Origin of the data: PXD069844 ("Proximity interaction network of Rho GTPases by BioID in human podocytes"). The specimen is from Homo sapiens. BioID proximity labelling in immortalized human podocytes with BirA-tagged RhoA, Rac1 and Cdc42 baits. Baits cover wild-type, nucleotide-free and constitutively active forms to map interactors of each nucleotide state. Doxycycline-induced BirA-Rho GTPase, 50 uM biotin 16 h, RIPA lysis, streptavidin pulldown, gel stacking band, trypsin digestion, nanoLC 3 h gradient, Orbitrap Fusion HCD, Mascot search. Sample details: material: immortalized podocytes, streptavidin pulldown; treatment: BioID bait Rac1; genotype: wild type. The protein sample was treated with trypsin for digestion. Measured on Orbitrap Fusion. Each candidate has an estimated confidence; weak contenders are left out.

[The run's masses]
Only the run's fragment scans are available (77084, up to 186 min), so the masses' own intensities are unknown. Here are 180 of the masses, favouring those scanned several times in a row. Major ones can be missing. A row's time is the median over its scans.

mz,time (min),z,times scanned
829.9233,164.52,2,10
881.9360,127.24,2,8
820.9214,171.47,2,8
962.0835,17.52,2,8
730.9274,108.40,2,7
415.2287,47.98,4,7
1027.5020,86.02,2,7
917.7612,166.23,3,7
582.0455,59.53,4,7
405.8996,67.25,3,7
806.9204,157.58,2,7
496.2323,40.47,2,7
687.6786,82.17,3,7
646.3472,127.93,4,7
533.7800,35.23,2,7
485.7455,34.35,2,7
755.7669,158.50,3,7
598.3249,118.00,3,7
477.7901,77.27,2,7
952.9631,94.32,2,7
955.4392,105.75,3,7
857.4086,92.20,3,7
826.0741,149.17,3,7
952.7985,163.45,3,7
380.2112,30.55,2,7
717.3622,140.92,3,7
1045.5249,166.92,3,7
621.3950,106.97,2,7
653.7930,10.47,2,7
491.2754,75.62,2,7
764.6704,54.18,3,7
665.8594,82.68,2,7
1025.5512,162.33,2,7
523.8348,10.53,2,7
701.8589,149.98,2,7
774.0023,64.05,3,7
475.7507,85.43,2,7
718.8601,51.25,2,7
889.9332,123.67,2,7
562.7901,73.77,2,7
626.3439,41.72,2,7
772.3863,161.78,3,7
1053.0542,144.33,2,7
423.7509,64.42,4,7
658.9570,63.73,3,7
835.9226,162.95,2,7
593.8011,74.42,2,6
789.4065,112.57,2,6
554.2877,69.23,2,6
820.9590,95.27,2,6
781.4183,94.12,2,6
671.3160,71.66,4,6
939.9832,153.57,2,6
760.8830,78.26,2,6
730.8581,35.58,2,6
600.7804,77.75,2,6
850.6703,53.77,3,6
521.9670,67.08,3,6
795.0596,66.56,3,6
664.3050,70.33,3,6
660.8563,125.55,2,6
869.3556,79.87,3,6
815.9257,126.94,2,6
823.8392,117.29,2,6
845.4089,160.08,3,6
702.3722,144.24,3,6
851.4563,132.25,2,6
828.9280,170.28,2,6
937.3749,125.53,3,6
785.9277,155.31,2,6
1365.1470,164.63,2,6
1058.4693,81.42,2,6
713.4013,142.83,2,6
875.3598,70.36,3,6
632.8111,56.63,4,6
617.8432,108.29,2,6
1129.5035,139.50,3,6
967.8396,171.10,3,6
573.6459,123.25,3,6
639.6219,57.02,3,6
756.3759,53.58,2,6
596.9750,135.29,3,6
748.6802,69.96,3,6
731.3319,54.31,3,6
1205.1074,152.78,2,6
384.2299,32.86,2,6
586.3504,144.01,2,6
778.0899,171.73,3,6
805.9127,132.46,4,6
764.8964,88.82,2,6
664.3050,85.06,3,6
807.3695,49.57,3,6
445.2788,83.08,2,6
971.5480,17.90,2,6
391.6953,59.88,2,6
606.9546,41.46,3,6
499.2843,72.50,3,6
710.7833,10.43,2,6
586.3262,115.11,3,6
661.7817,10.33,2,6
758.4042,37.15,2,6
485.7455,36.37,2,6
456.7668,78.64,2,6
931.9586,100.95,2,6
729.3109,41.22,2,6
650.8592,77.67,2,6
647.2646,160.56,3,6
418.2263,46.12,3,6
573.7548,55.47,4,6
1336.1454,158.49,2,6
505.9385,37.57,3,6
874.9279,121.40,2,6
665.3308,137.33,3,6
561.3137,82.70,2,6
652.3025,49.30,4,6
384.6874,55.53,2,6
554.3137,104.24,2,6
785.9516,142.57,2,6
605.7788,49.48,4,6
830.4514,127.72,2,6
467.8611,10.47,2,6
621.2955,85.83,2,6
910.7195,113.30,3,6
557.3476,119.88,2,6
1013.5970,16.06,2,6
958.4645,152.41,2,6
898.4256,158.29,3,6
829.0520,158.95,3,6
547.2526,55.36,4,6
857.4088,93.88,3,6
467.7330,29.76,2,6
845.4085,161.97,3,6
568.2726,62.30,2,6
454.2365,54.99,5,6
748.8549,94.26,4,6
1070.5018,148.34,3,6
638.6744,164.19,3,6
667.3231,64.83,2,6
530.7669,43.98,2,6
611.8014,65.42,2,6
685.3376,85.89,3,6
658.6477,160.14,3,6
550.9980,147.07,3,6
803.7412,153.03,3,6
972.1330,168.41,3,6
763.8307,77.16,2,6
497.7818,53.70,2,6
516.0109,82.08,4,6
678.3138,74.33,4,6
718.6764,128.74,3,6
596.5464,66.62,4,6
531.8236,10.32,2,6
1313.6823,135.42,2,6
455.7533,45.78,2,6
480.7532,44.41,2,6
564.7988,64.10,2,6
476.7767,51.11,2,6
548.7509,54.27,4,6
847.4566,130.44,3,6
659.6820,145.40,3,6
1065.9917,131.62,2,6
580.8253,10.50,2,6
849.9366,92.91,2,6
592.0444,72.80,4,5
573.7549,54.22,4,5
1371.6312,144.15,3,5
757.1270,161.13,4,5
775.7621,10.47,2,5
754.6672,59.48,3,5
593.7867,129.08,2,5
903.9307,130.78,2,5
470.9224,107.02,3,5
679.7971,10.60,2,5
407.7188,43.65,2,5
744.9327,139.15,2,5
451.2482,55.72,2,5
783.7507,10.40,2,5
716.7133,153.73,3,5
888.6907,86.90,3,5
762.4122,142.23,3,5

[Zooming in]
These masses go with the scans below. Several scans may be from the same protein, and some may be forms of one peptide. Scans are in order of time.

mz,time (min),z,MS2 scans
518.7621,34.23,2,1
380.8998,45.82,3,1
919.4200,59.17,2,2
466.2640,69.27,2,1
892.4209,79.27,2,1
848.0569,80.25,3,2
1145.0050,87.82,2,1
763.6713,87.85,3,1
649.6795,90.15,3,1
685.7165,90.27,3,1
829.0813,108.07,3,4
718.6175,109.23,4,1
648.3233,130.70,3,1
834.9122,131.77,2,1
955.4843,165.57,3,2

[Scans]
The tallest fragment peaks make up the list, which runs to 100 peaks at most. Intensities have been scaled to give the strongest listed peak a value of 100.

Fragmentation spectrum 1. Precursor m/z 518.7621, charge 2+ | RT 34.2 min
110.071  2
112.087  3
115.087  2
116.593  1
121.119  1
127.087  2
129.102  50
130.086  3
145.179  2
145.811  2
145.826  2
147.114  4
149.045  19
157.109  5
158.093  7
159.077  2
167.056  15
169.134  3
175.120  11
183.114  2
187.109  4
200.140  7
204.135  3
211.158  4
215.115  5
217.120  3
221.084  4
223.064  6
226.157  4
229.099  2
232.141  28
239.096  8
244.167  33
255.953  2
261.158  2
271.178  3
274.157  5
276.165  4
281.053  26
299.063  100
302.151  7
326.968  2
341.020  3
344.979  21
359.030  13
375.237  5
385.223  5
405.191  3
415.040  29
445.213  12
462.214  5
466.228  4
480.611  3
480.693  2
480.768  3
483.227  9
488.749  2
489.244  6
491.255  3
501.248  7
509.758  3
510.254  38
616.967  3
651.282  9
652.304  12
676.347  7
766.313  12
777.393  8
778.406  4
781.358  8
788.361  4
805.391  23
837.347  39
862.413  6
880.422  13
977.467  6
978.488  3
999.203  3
Annotation: 175.120 is y1+ +R | 232.141 is y2+ +G | 489.244 is y5+ +GAE | 652.304 is y6+ +Y | 781.358 is y7+ +E | 880.422 is y8+ +V | 385.223 is b3+ +RVE | 676.347 is b6+ +YGA | 805.391 is b7+ +E | 862.413 is b8+ +G | 157.109 is y1-H2O+ | 158.093 is y1-NH3+ | 215.115 is y2-NH3+ | 788.361 is b7-NH3+ | 777.393 is a7+ | 509.758 is p-H2O++ | 510.254 is p-NH3++ | 112.087 is R-NH3 immonium
Proposed peptide: RVEYGAEGR
Assignment confidence: almost certain
Other candidates: nothing close
From: Fibroblast growth factor receptor-like 1 (FGFRL1, Q8N441)
Likely also present: AKADC[Carboxymethyl]DISR, charge 2, m/z 518.74; its peaks: 200.140 is b2+ | 271.178 is b3+ | 375.237 is y3+ | 651.282 is y5+ | 766.313 is y6+ | 837.347 is y7+

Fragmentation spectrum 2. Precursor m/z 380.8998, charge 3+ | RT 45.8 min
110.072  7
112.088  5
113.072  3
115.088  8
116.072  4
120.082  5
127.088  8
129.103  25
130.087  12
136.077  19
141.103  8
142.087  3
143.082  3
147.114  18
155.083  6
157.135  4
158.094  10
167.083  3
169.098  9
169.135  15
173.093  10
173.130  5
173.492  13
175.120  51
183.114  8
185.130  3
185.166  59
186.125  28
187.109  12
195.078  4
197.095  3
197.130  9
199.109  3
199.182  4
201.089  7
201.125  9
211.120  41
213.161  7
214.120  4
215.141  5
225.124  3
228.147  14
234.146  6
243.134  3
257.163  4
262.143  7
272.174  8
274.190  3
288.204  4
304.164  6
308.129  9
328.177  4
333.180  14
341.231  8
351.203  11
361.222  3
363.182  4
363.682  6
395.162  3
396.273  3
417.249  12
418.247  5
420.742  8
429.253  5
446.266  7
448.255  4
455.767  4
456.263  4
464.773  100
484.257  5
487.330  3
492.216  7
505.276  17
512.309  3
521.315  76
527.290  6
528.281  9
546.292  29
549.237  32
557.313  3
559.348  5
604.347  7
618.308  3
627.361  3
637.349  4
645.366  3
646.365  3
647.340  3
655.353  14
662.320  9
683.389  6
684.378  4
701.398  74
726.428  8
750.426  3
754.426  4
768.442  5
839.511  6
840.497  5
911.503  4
Annotation: 175.120 is y1+ +R | 274.190 is y2+ +V | 361.222 is y3+ +S | 448.255 is y4+ +S | 505.276 is y5+ +G | 604.347 is y6+ +V | 701.398 is y7+ +P | 351.203 is y7++ | 429.253 is y8++ +R | 464.773 is y9++ +A | 521.315 is y10++ +I | 213.161 is b2+ +VI | 158.094 is y1-NH3+ | 257.163 is y2-NH3+ | 683.389 is y7-H2O+ | 684.378 is y7-NH3+ | 420.742 is y8-NH3++ | 911.503 is y9-NH3+ | 455.767 is y9-H2O++ | 456.263 is y9-NH3++ | 512.309 is y10-H2O++ | 185.166 is a2+ | 157.135 is internal IA-CO | 169.098 is internal SV-H2O | 169.135 is internal PV-CO | 185.130 is internal IA | 187.109 is internal SV | 197.130 is internal PV | 228.147 is internal AR | 341.231 is internal IAR | 527.290 is internal PVGSSV | 112.088 is R-NH3 immonium
Proposed peptide: VIARPVGSSVR
Assignment confidence: almost certain
Other candidates: nothing close
From: Fibroblast growth factor receptor-like 1 (FGFRL1, Q8N441)
Likely also present: VLGPSC[Carboxymethyl]K, charge 2, m/z 381.20; its peaks: 147.114 is y1+ | 308.129 is y2+ | 395.162 is y3+ | 492.216 is y4+ | 549.237 is y5+ | 662.320 is y6+

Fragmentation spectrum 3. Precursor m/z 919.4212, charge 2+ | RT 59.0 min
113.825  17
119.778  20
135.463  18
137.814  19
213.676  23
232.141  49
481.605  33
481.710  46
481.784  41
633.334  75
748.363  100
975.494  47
Annotation: 232.141 is y2+ +GR | 633.334 is y7+ | 748.363 is y8+ +D | 975.494 is y10+ +QV
Proposed peptide: VSAM[Oxidation]DNTQQVDGSASVGR
Assignment confidence: about even
Other candidates: nothing close
From: Band 4.1-like protein 1 (EPB41L1, Q9H4G0), if the peptide is right

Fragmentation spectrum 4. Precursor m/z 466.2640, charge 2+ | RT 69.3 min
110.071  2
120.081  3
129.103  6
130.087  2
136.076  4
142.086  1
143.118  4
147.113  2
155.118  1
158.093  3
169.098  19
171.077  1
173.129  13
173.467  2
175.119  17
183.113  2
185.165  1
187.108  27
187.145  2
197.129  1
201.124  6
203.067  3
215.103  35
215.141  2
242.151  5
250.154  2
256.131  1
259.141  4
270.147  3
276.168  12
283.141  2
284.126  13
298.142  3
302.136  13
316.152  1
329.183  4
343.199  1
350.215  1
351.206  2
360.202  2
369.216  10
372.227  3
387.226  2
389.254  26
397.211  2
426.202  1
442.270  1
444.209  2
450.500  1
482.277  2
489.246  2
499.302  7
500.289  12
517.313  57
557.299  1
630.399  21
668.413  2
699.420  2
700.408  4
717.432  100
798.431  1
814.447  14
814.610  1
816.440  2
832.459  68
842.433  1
Annotation: 147.113 is y1+ +K | 389.254 is y3+ +KN | 517.313 is y4+ +Q | 630.399 is y5+ +I | 302.136 is b3+ +AET | 129.103 is y1-H2O+ | 130.087 is y1-NH3+ | 372.227 is y3-NH3+ | 499.302 is y4-H2O+ | 500.289 is y4-NH3+ | 284.126 is b3-H2O+ | 397.211 is b4-H2O+ | 343.199 is internal TIQ
Proposed peptide: AETIQKNK
Assignment confidence: more likely than not
Other candidates: nothing close
From: Protein Aster-C (GRAMD1C, Q8IYS0), if the peptide is right

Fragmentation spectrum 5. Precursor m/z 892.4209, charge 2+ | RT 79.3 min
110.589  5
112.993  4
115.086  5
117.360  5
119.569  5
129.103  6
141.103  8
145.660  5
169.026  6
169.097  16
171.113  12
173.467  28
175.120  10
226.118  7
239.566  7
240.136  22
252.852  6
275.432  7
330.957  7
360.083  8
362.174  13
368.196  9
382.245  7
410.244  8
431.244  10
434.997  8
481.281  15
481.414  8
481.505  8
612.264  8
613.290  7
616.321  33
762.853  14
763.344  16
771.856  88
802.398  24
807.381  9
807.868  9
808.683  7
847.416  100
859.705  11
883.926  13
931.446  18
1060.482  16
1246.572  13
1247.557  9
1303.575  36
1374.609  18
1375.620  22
Annotation: 175.120 is y1+ +R | 431.244 is y3+ +QQ | 616.321 is y5+ +GQ | 802.398 is y6+ +W | 931.446 is y7+ +E | 1060.482 is y8+ +E | 1246.572 is y10+ +GE | 1303.575 is y11+ +G | 1374.609 is y12+ +A | 771.856 is y14++ +PA | 807.381 is y15++ +A | 171.113 is b2+ +LG | 410.244 is b5+ +APA | 481.281 is b6+ +A | 762.853 is y14-H2O++ | 763.344 is y14-NH3++ | 382.245 is a5+ | 883.926 is p-NH3++ | 141.103 is internal AP-CO | 169.097 is internal AP | 226.118 is internal GAP | 240.136 is internal APA | 1375.620 is y12+ M+1
Proposed peptide: LGAPAAGGEEEWGQQQR
Assignment confidence: almost certain
Other candidates: nothing close
From: Protein HEXIM1 (HEXIM1, O94992)

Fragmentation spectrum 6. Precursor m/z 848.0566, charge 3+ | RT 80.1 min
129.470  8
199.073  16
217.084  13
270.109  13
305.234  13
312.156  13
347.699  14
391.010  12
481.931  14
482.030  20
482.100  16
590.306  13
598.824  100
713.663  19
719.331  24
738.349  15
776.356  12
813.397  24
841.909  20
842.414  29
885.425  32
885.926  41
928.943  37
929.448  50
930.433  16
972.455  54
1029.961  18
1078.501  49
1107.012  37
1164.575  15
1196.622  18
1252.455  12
Annotation: 1196.622 is y10+ | 598.824 is y10++ | 813.397 is y14++ | 841.909 is y15++ +G | 885.425 is y16++ +S | 928.943 is y17++ +S | 972.455 is y18++ +S | 1029.961 is y19++ +D | 1078.501 is y20++ +P | 1107.012 is y21++ +G | 217.084 is b2+ +ES | 590.306 is y10-NH3++ | 199.073 is b2-H2O+ | 312.156 is b3-H2O+ | 270.109 is internal GPD | 842.414 is y15++ M+1 | 885.926 is y16++ M+1 | 929.448 is y17++ M+1
Proposed peptide: ESLGPDSSSGGQEDPASQQWARPR
Assignment confidence: highly likely
Other candidates: nothing close
From: Fibroblast growth factor receptor-like 1 (FGFRL1, Q8N441)

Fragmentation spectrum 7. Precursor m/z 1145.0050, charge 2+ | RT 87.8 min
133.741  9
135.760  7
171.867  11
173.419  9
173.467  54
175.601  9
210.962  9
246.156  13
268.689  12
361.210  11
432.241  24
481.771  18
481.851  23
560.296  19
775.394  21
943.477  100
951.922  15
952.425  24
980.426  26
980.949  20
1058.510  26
Compared with scan 6, this peptide measures about 253.15 Da lighter. Moved by the same mass, divided by the ion's charge: that scan's y10+ to 943.477 (y8+ here), y20++ to 951.922 (y18++ here), y21++ to 980.426 (y19++ here).
Annotation: 246.156 is y2+ +AR | 432.241 is y3+ +W | 560.296 is y4+ +Q | 775.394 is y6+ +SQ | 943.477 is y8+ +PA | 1058.510 is y9+ +D | 951.922 is y18++ | 980.426 is y19++ +G | 952.425 is y18++ M+1
Proposed peptide: ESLGPDSSSGGQEDPASQQWAR
Assignment confidence: highly likely
Other candidates: nothing close
From: Fibroblast growth factor receptor-like 1 (FGFRL1, Q8N441)

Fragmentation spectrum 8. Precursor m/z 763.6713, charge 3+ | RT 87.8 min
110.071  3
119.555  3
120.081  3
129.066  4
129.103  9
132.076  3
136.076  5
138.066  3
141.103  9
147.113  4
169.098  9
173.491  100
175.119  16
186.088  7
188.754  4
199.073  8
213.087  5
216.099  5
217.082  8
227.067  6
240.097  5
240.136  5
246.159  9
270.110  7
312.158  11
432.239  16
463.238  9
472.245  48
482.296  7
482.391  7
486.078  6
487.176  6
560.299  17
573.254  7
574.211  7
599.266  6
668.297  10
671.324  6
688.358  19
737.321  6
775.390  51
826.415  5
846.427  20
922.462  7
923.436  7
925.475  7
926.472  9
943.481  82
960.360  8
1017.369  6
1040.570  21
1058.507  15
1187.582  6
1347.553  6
The same neutral mass as scan 7, at another charge and at about the same time. Shared peaks include scan 7's y2+, y3+, y4+, y6+, y8+ and y9+.
Annotation: 175.119 is y1+ +R | 246.159 is y2+ +A | 432.239 is y3+ +W | 560.299 is y4+ +Q | 688.358 is y5+ +Q | 775.390 is y6+ +S | 846.427 is y7+ +A | 943.481 is y8+ +P | 472.245 is y8++ | 1058.507 is y9+ +D | 217.082 is b2+ +ES | 599.266 is b6+ | 925.475 is y8-H2O+ | 463.238 is y8-H2O++ | 199.073 is b2-H2O+ | 312.158 is b3-H2O+ | 668.297 is b7-H2O+ | 141.103 is internal PA-CO | 169.098 is internal PA | 186.088 is internal GQ | 213.087 is internal PD | 216.099 is internal SQ | 270.110 is internal GPD
Proposed peptide: ESLGPDSSSGGQEDPASQQWAR
Assignment confidence: almost certain
Other candidates: nothing close
From: Fibroblast growth factor receptor-like 1 (FGFRL1, Q8N441)

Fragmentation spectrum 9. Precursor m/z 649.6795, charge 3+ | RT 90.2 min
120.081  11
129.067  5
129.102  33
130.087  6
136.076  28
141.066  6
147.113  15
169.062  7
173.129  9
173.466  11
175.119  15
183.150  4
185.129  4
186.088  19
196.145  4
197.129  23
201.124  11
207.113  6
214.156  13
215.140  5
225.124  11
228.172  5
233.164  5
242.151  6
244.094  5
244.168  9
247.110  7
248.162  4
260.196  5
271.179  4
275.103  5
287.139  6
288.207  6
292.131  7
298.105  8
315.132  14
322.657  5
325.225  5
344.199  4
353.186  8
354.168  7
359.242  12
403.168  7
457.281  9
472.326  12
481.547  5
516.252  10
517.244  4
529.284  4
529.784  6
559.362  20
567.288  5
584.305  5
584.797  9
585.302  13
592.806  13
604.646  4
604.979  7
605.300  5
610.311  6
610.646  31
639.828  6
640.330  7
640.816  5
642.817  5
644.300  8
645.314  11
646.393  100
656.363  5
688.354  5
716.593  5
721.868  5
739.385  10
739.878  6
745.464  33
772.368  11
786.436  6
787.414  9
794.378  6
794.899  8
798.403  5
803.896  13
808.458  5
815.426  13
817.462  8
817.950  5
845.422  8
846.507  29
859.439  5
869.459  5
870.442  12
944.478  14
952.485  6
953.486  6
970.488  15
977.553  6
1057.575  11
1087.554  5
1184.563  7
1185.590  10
Annotation: 175.119 is y1+ +R | 288.207 is y2+ +I | 359.242 is y3+ +A | 472.326 is y4+ +L | 559.362 is y5+ +S | 646.393 is y6+ +S | 745.464 is y7+ +V | 846.507 is y8+ +T | 977.553 is y9+ +M | 186.088 is b2+ +AN | 315.132 is b3+ +E | 970.488 is b9+ | 794.899 is b15++ | 271.179 is y2-NH3+ | 808.458 is y15-NH3++ | 169.062 is b2-NH3+ | 298.105 is b3-NH3+ | 952.485 is b9-H2O+ | 1184.563 is b11-H2O+ | 642.817 is b12-NH3++ | 287.139 is a3+ | 325.225 is internal PVK | 656.363 is internal PVKTET | 953.486 is b9-H2O+ M+1
Proposed peptide: ANEPVKTETMTVSSLAIR
Assignment confidence: almost certain
Other candidates: nothing close
From: a variant or close relative of Band 4.1-like protein 1 (EPB41L1, Q9H4G0)

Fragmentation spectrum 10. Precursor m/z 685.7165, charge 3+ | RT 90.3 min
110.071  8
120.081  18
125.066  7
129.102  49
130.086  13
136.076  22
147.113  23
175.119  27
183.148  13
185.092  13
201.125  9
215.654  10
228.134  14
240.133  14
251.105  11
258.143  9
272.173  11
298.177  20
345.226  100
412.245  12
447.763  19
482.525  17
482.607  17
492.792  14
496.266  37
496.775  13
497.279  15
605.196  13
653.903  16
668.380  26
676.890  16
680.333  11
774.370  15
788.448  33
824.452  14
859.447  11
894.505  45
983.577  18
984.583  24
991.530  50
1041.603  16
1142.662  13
Annotation: 175.119 is y1+ +R | 668.380 is y6+ | 991.530 is y9+ +PPE | 496.266 is y9++ | 497.279 is b5+ | 412.245 is b9++ | 894.505 is b10+ +A | 447.763 is b10++
Proposed peptide: VRPGSALAAAVAPPEPAEPVR
Assignment confidence: more likely than not
Other candidates: nothing close
From: G protein-regulated inducer of neurite outgrowth 1 (GPRIN1, Q7Z2K8), if the peptide is right

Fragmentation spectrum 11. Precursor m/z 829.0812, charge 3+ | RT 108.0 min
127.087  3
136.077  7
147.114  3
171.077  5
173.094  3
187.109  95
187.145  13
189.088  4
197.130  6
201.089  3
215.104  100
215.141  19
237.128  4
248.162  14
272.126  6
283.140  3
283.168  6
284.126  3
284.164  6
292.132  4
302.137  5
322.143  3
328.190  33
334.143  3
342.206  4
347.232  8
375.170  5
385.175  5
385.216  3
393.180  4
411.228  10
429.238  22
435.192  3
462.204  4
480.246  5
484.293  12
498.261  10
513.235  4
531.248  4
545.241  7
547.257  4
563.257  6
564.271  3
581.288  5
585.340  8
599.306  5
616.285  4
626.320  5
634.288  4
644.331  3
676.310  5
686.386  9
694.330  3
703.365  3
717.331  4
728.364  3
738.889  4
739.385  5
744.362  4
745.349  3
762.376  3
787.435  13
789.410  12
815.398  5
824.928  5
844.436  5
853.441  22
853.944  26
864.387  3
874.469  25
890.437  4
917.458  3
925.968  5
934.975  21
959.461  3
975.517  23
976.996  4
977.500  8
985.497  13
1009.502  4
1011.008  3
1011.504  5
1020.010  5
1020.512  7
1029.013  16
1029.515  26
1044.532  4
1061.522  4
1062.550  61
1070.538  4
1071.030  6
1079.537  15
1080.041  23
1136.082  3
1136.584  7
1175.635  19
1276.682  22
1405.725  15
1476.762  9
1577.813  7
Annotation: 147.114 is y1+ +K | 248.162 is y2+ +T | 347.232 is y3+ +V | 484.293 is y4+ +H | 585.340 is y5+ +T | 686.386 is y6+ +T | 787.435 is y7+ +T | 874.469 is y8+ +S | 975.517 is y9+ +T | 1062.550 is y10+ +S | 1175.635 is y11+ +L | 1276.682 is y12+ +T | 1405.725 is y13+ +E | 703.365 is y13++ | 1476.762 is y14+ +A | 738.889 is y14++ | 1577.813 is y15+ +T | 789.410 is y15++ | 824.928 is y16++ +A | 853.441 is y17++ +G | 934.975 is y18++ +Y | 985.497 is y19++ +T | 1029.013 is y20++ +S | 1079.537 is y21++ +T | 1136.082 is y22++ +L | 215.104 is b2+ +DV | 328.190 is b3+ +L | 429.238 is b4+ +T | 385.216 is y7-H2O++ | 1044.532 is y10-H2O+ | 844.436 is y17-H2O++ | 925.968 is y18-H2O++ | 1020.010 is y20-H2O++ | 1070.538 is y21-H2O++ | 1071.030 is y21-NH3++ | 411.228 is b4-H2O+ | 498.261 is b5-H2O+ | 599.306 is b6-H2O+ | 762.376 is b7-H2O+ | 890.437 is b9-H2O+ | 187.109 is a2+ | 171.077 is internal TS-H2O | 173.094 is internal AT | 187.145 is internal LT-CO | 189.088 is internal TS | 197.130 is internal LT-H2O | 201.089 is internal AE | 215.141 is internal LT | 284.126 is internal TAE-H2O | 292.132 is internal YGA | 302.137 is internal TAE | 322.143 is internal TYG | 393.180 is internal TYGA | 136.077 is Y immonium | 739.385 is y14++ M+1 | 853.944 is y17++ M+1 | 1020.512 is y20-H2O++ M+1 | 1029.515 is y20++ M+1 | 1080.041 is y21++ M+1 | 1136.584 is y22++ M+1
Proposed peptide: DVLTSTYGATAETLSTSTTTHVTK
Assignment confidence: almost certain
Other candidates: nothing close
From: Band 4.1-like protein 1 (EPB41L1, Q9H4G0)

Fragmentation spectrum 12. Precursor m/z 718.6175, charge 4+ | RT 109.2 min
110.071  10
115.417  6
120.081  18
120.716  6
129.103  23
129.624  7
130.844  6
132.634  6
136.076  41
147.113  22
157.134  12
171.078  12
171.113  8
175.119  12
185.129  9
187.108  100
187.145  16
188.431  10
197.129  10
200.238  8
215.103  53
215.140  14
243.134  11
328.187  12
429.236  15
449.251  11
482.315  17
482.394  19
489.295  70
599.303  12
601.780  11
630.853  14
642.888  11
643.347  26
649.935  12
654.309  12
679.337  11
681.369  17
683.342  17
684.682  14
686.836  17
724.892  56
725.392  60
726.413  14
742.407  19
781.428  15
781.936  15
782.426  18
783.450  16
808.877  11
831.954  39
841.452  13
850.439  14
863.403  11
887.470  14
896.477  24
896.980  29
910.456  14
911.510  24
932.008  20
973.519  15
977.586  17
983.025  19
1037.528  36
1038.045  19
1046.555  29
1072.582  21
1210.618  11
Annotation: 147.113 is y1+ +K | 630.853 is y11++ | 681.369 is y12++ +T | 724.892 is y13++ +S | 781.428 is y14++ +L | 831.954 is y15++ +T | 896.477 is y16++ +E | 1046.555 is y20++ | 215.103 is b2+ +DV | 328.187 is b3+ +L | 429.236 is b4+ +T | 129.103 is y1-H2O+ | 887.470 is y16-H2O++ | 973.519 is y18-H2O++ | 1037.528 is y20-H2O++ | 1038.045 is y20-NH3++ | 599.303 is b6-H2O+ | 187.108 is a2+ | 187.145 is internal LT-CO | 197.129 is internal LT-H2O | 215.140 is internal LT | 110.071 is H immonium | 136.076 is Y immonium | 725.392 is y13++ M+1 | 781.936 is y14++ M+1 | 896.980 is y16++ M+1
Proposed peptide: DVLTSTYGATAETLSTSTTTHVTK[Carboxymethyl]TVK
Assignment confidence: less likely
Other candidates: nothing close
From: Band 4.1-like protein 1 (EPB41L1, Q9H4G0), if the peptide is right

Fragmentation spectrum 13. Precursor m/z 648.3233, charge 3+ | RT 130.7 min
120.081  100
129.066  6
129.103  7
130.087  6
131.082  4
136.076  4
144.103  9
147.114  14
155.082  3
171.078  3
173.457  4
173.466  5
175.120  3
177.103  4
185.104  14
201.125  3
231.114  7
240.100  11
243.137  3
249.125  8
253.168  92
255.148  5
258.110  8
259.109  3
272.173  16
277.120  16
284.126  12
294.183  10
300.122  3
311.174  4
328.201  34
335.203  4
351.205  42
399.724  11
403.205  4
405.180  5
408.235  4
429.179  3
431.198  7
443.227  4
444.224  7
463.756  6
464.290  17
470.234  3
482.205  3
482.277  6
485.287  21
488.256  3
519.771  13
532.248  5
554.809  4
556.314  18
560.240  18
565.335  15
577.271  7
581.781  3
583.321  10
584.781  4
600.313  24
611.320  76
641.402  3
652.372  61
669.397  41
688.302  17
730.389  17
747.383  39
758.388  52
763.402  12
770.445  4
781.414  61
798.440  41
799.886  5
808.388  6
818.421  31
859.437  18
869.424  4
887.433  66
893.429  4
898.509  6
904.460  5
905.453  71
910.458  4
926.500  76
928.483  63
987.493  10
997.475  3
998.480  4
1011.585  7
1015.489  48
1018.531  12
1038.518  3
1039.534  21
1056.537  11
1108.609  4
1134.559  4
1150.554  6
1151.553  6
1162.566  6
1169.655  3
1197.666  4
Annotation: no assignments
Proposed peptide: no confident match

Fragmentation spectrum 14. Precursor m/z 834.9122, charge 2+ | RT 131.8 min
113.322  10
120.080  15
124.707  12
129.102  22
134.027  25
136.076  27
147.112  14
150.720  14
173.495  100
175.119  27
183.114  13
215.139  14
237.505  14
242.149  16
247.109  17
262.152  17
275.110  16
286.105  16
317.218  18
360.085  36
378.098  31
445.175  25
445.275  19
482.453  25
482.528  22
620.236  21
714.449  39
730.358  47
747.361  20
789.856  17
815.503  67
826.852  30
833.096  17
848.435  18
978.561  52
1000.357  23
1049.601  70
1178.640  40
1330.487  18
Annotation: 147.112 is y1+ +K | 317.218 is y3+ +GL | 445.275 is y4+ +Q | 714.449 is y7+ +GIV | 815.503 is y8+ +T | 978.561 is y9+ +Y | 1049.601 is y10+ +A | 1178.640 is y11+ +E | 378.098 is b3+ +ESC[Carboxymethyl] | 129.102 is y1-H2O+ | 360.085 is b3-H2O+ | 136.076 is Y immonium
Proposed peptide: ESC[Carboxymethyl]LEAYTGIVQGLK
Assignment confidence: almost certain
Other candidates: nothing close
From: Importin subunit beta-1 (KPNB1, Q14974)

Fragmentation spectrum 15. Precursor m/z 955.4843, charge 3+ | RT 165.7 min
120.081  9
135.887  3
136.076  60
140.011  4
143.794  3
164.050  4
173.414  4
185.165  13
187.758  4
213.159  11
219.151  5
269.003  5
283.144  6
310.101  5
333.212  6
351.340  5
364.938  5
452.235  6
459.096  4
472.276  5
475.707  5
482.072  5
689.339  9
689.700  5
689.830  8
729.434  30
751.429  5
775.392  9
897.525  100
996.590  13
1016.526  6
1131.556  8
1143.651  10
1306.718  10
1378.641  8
Annotation: 333.212 is y3+ +SVK | 729.434 is y6+ +PWL | 897.525 is y8+ +PA | 996.590 is y9+ +V | 1143.651 is y10+ +F | 1306.718 is y11+ +Y | 213.159 is b2+ +IV | 472.276 is b5+ +TSA | 775.392 is b8+ +STD | 1016.526 is b10+ +LQ | 1131.556 is b11+ +D | 1378.641 is b13-NH3+ | 185.165 is a2+ | 120.081 is F immonium | 136.076 is Y immonium
Proposed peptide: IVTSASTDLQDYTYYFVPAPWLSVK
Assignment confidence: highly likely
Other candidates: nothing close
From: AP-2 complex subunit alpha-2 (AP2A2, O94973)

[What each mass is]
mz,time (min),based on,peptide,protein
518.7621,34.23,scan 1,RVEYGAEGR,FGFRL1
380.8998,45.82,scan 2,VIARPVGSSVR,FGFRL1
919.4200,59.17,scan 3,VSAM[Oxidation]DNTQQVDGSASVGR (uncertain),"EPB41L1, if the peptide is right"
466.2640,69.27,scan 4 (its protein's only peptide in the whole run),AETIQKNK (uncertain),"GRAMD1C, if the peptide is right (rests on one peptide)"
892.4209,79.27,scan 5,LGAPAAGGEEEWGQQQR,HEXIM1
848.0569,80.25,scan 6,ESLGPDSSSGGQEDPASQQWARPR,FGFRL1
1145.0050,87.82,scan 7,ESLGPDSSSGGQEDPASQQWAR,FGFRL1
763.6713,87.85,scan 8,ESLGPDSSSGGQEDPASQQWAR,FGFRL1
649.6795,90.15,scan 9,ANEPVKTETMTVSSLAIR,a variant or close relative of EPB41L1
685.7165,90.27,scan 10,VRPGSALAAAVAPPEPAEPVR (uncertain),"GPRIN1, if the peptide is right"
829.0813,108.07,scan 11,DVLTSTYGATAETLSTSTTTHVTK,EPB41L1
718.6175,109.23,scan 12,DVLTSTYGATAETLSTSTTTHVTK[Carboxymethyl]TVK (only a guess),"EPB41L1, if the peptide is right"
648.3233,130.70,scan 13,not assigned,-
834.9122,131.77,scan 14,ESC[Carboxymethyl]LEAYTGIVQGLK,KPNB1
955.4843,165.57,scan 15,IVTSASTDLQDYTYYFVPAPWLSVK,AP2A2

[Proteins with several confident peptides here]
- Scans 1, 2, 6, 7 and 8: 4 peptides of Fibroblast growth factor receptor-like 1 (FGFRL1, Q8N441). These scans cover residues 125-148, 159-169 and 283-291 of its 504 residues.
- Scans 9 and 11: 2 peptides of Band 4.1-like protein 1 (EPB41L1, Q9H4G0) or of its close relatives. Scans 3 and 12 may belong here too.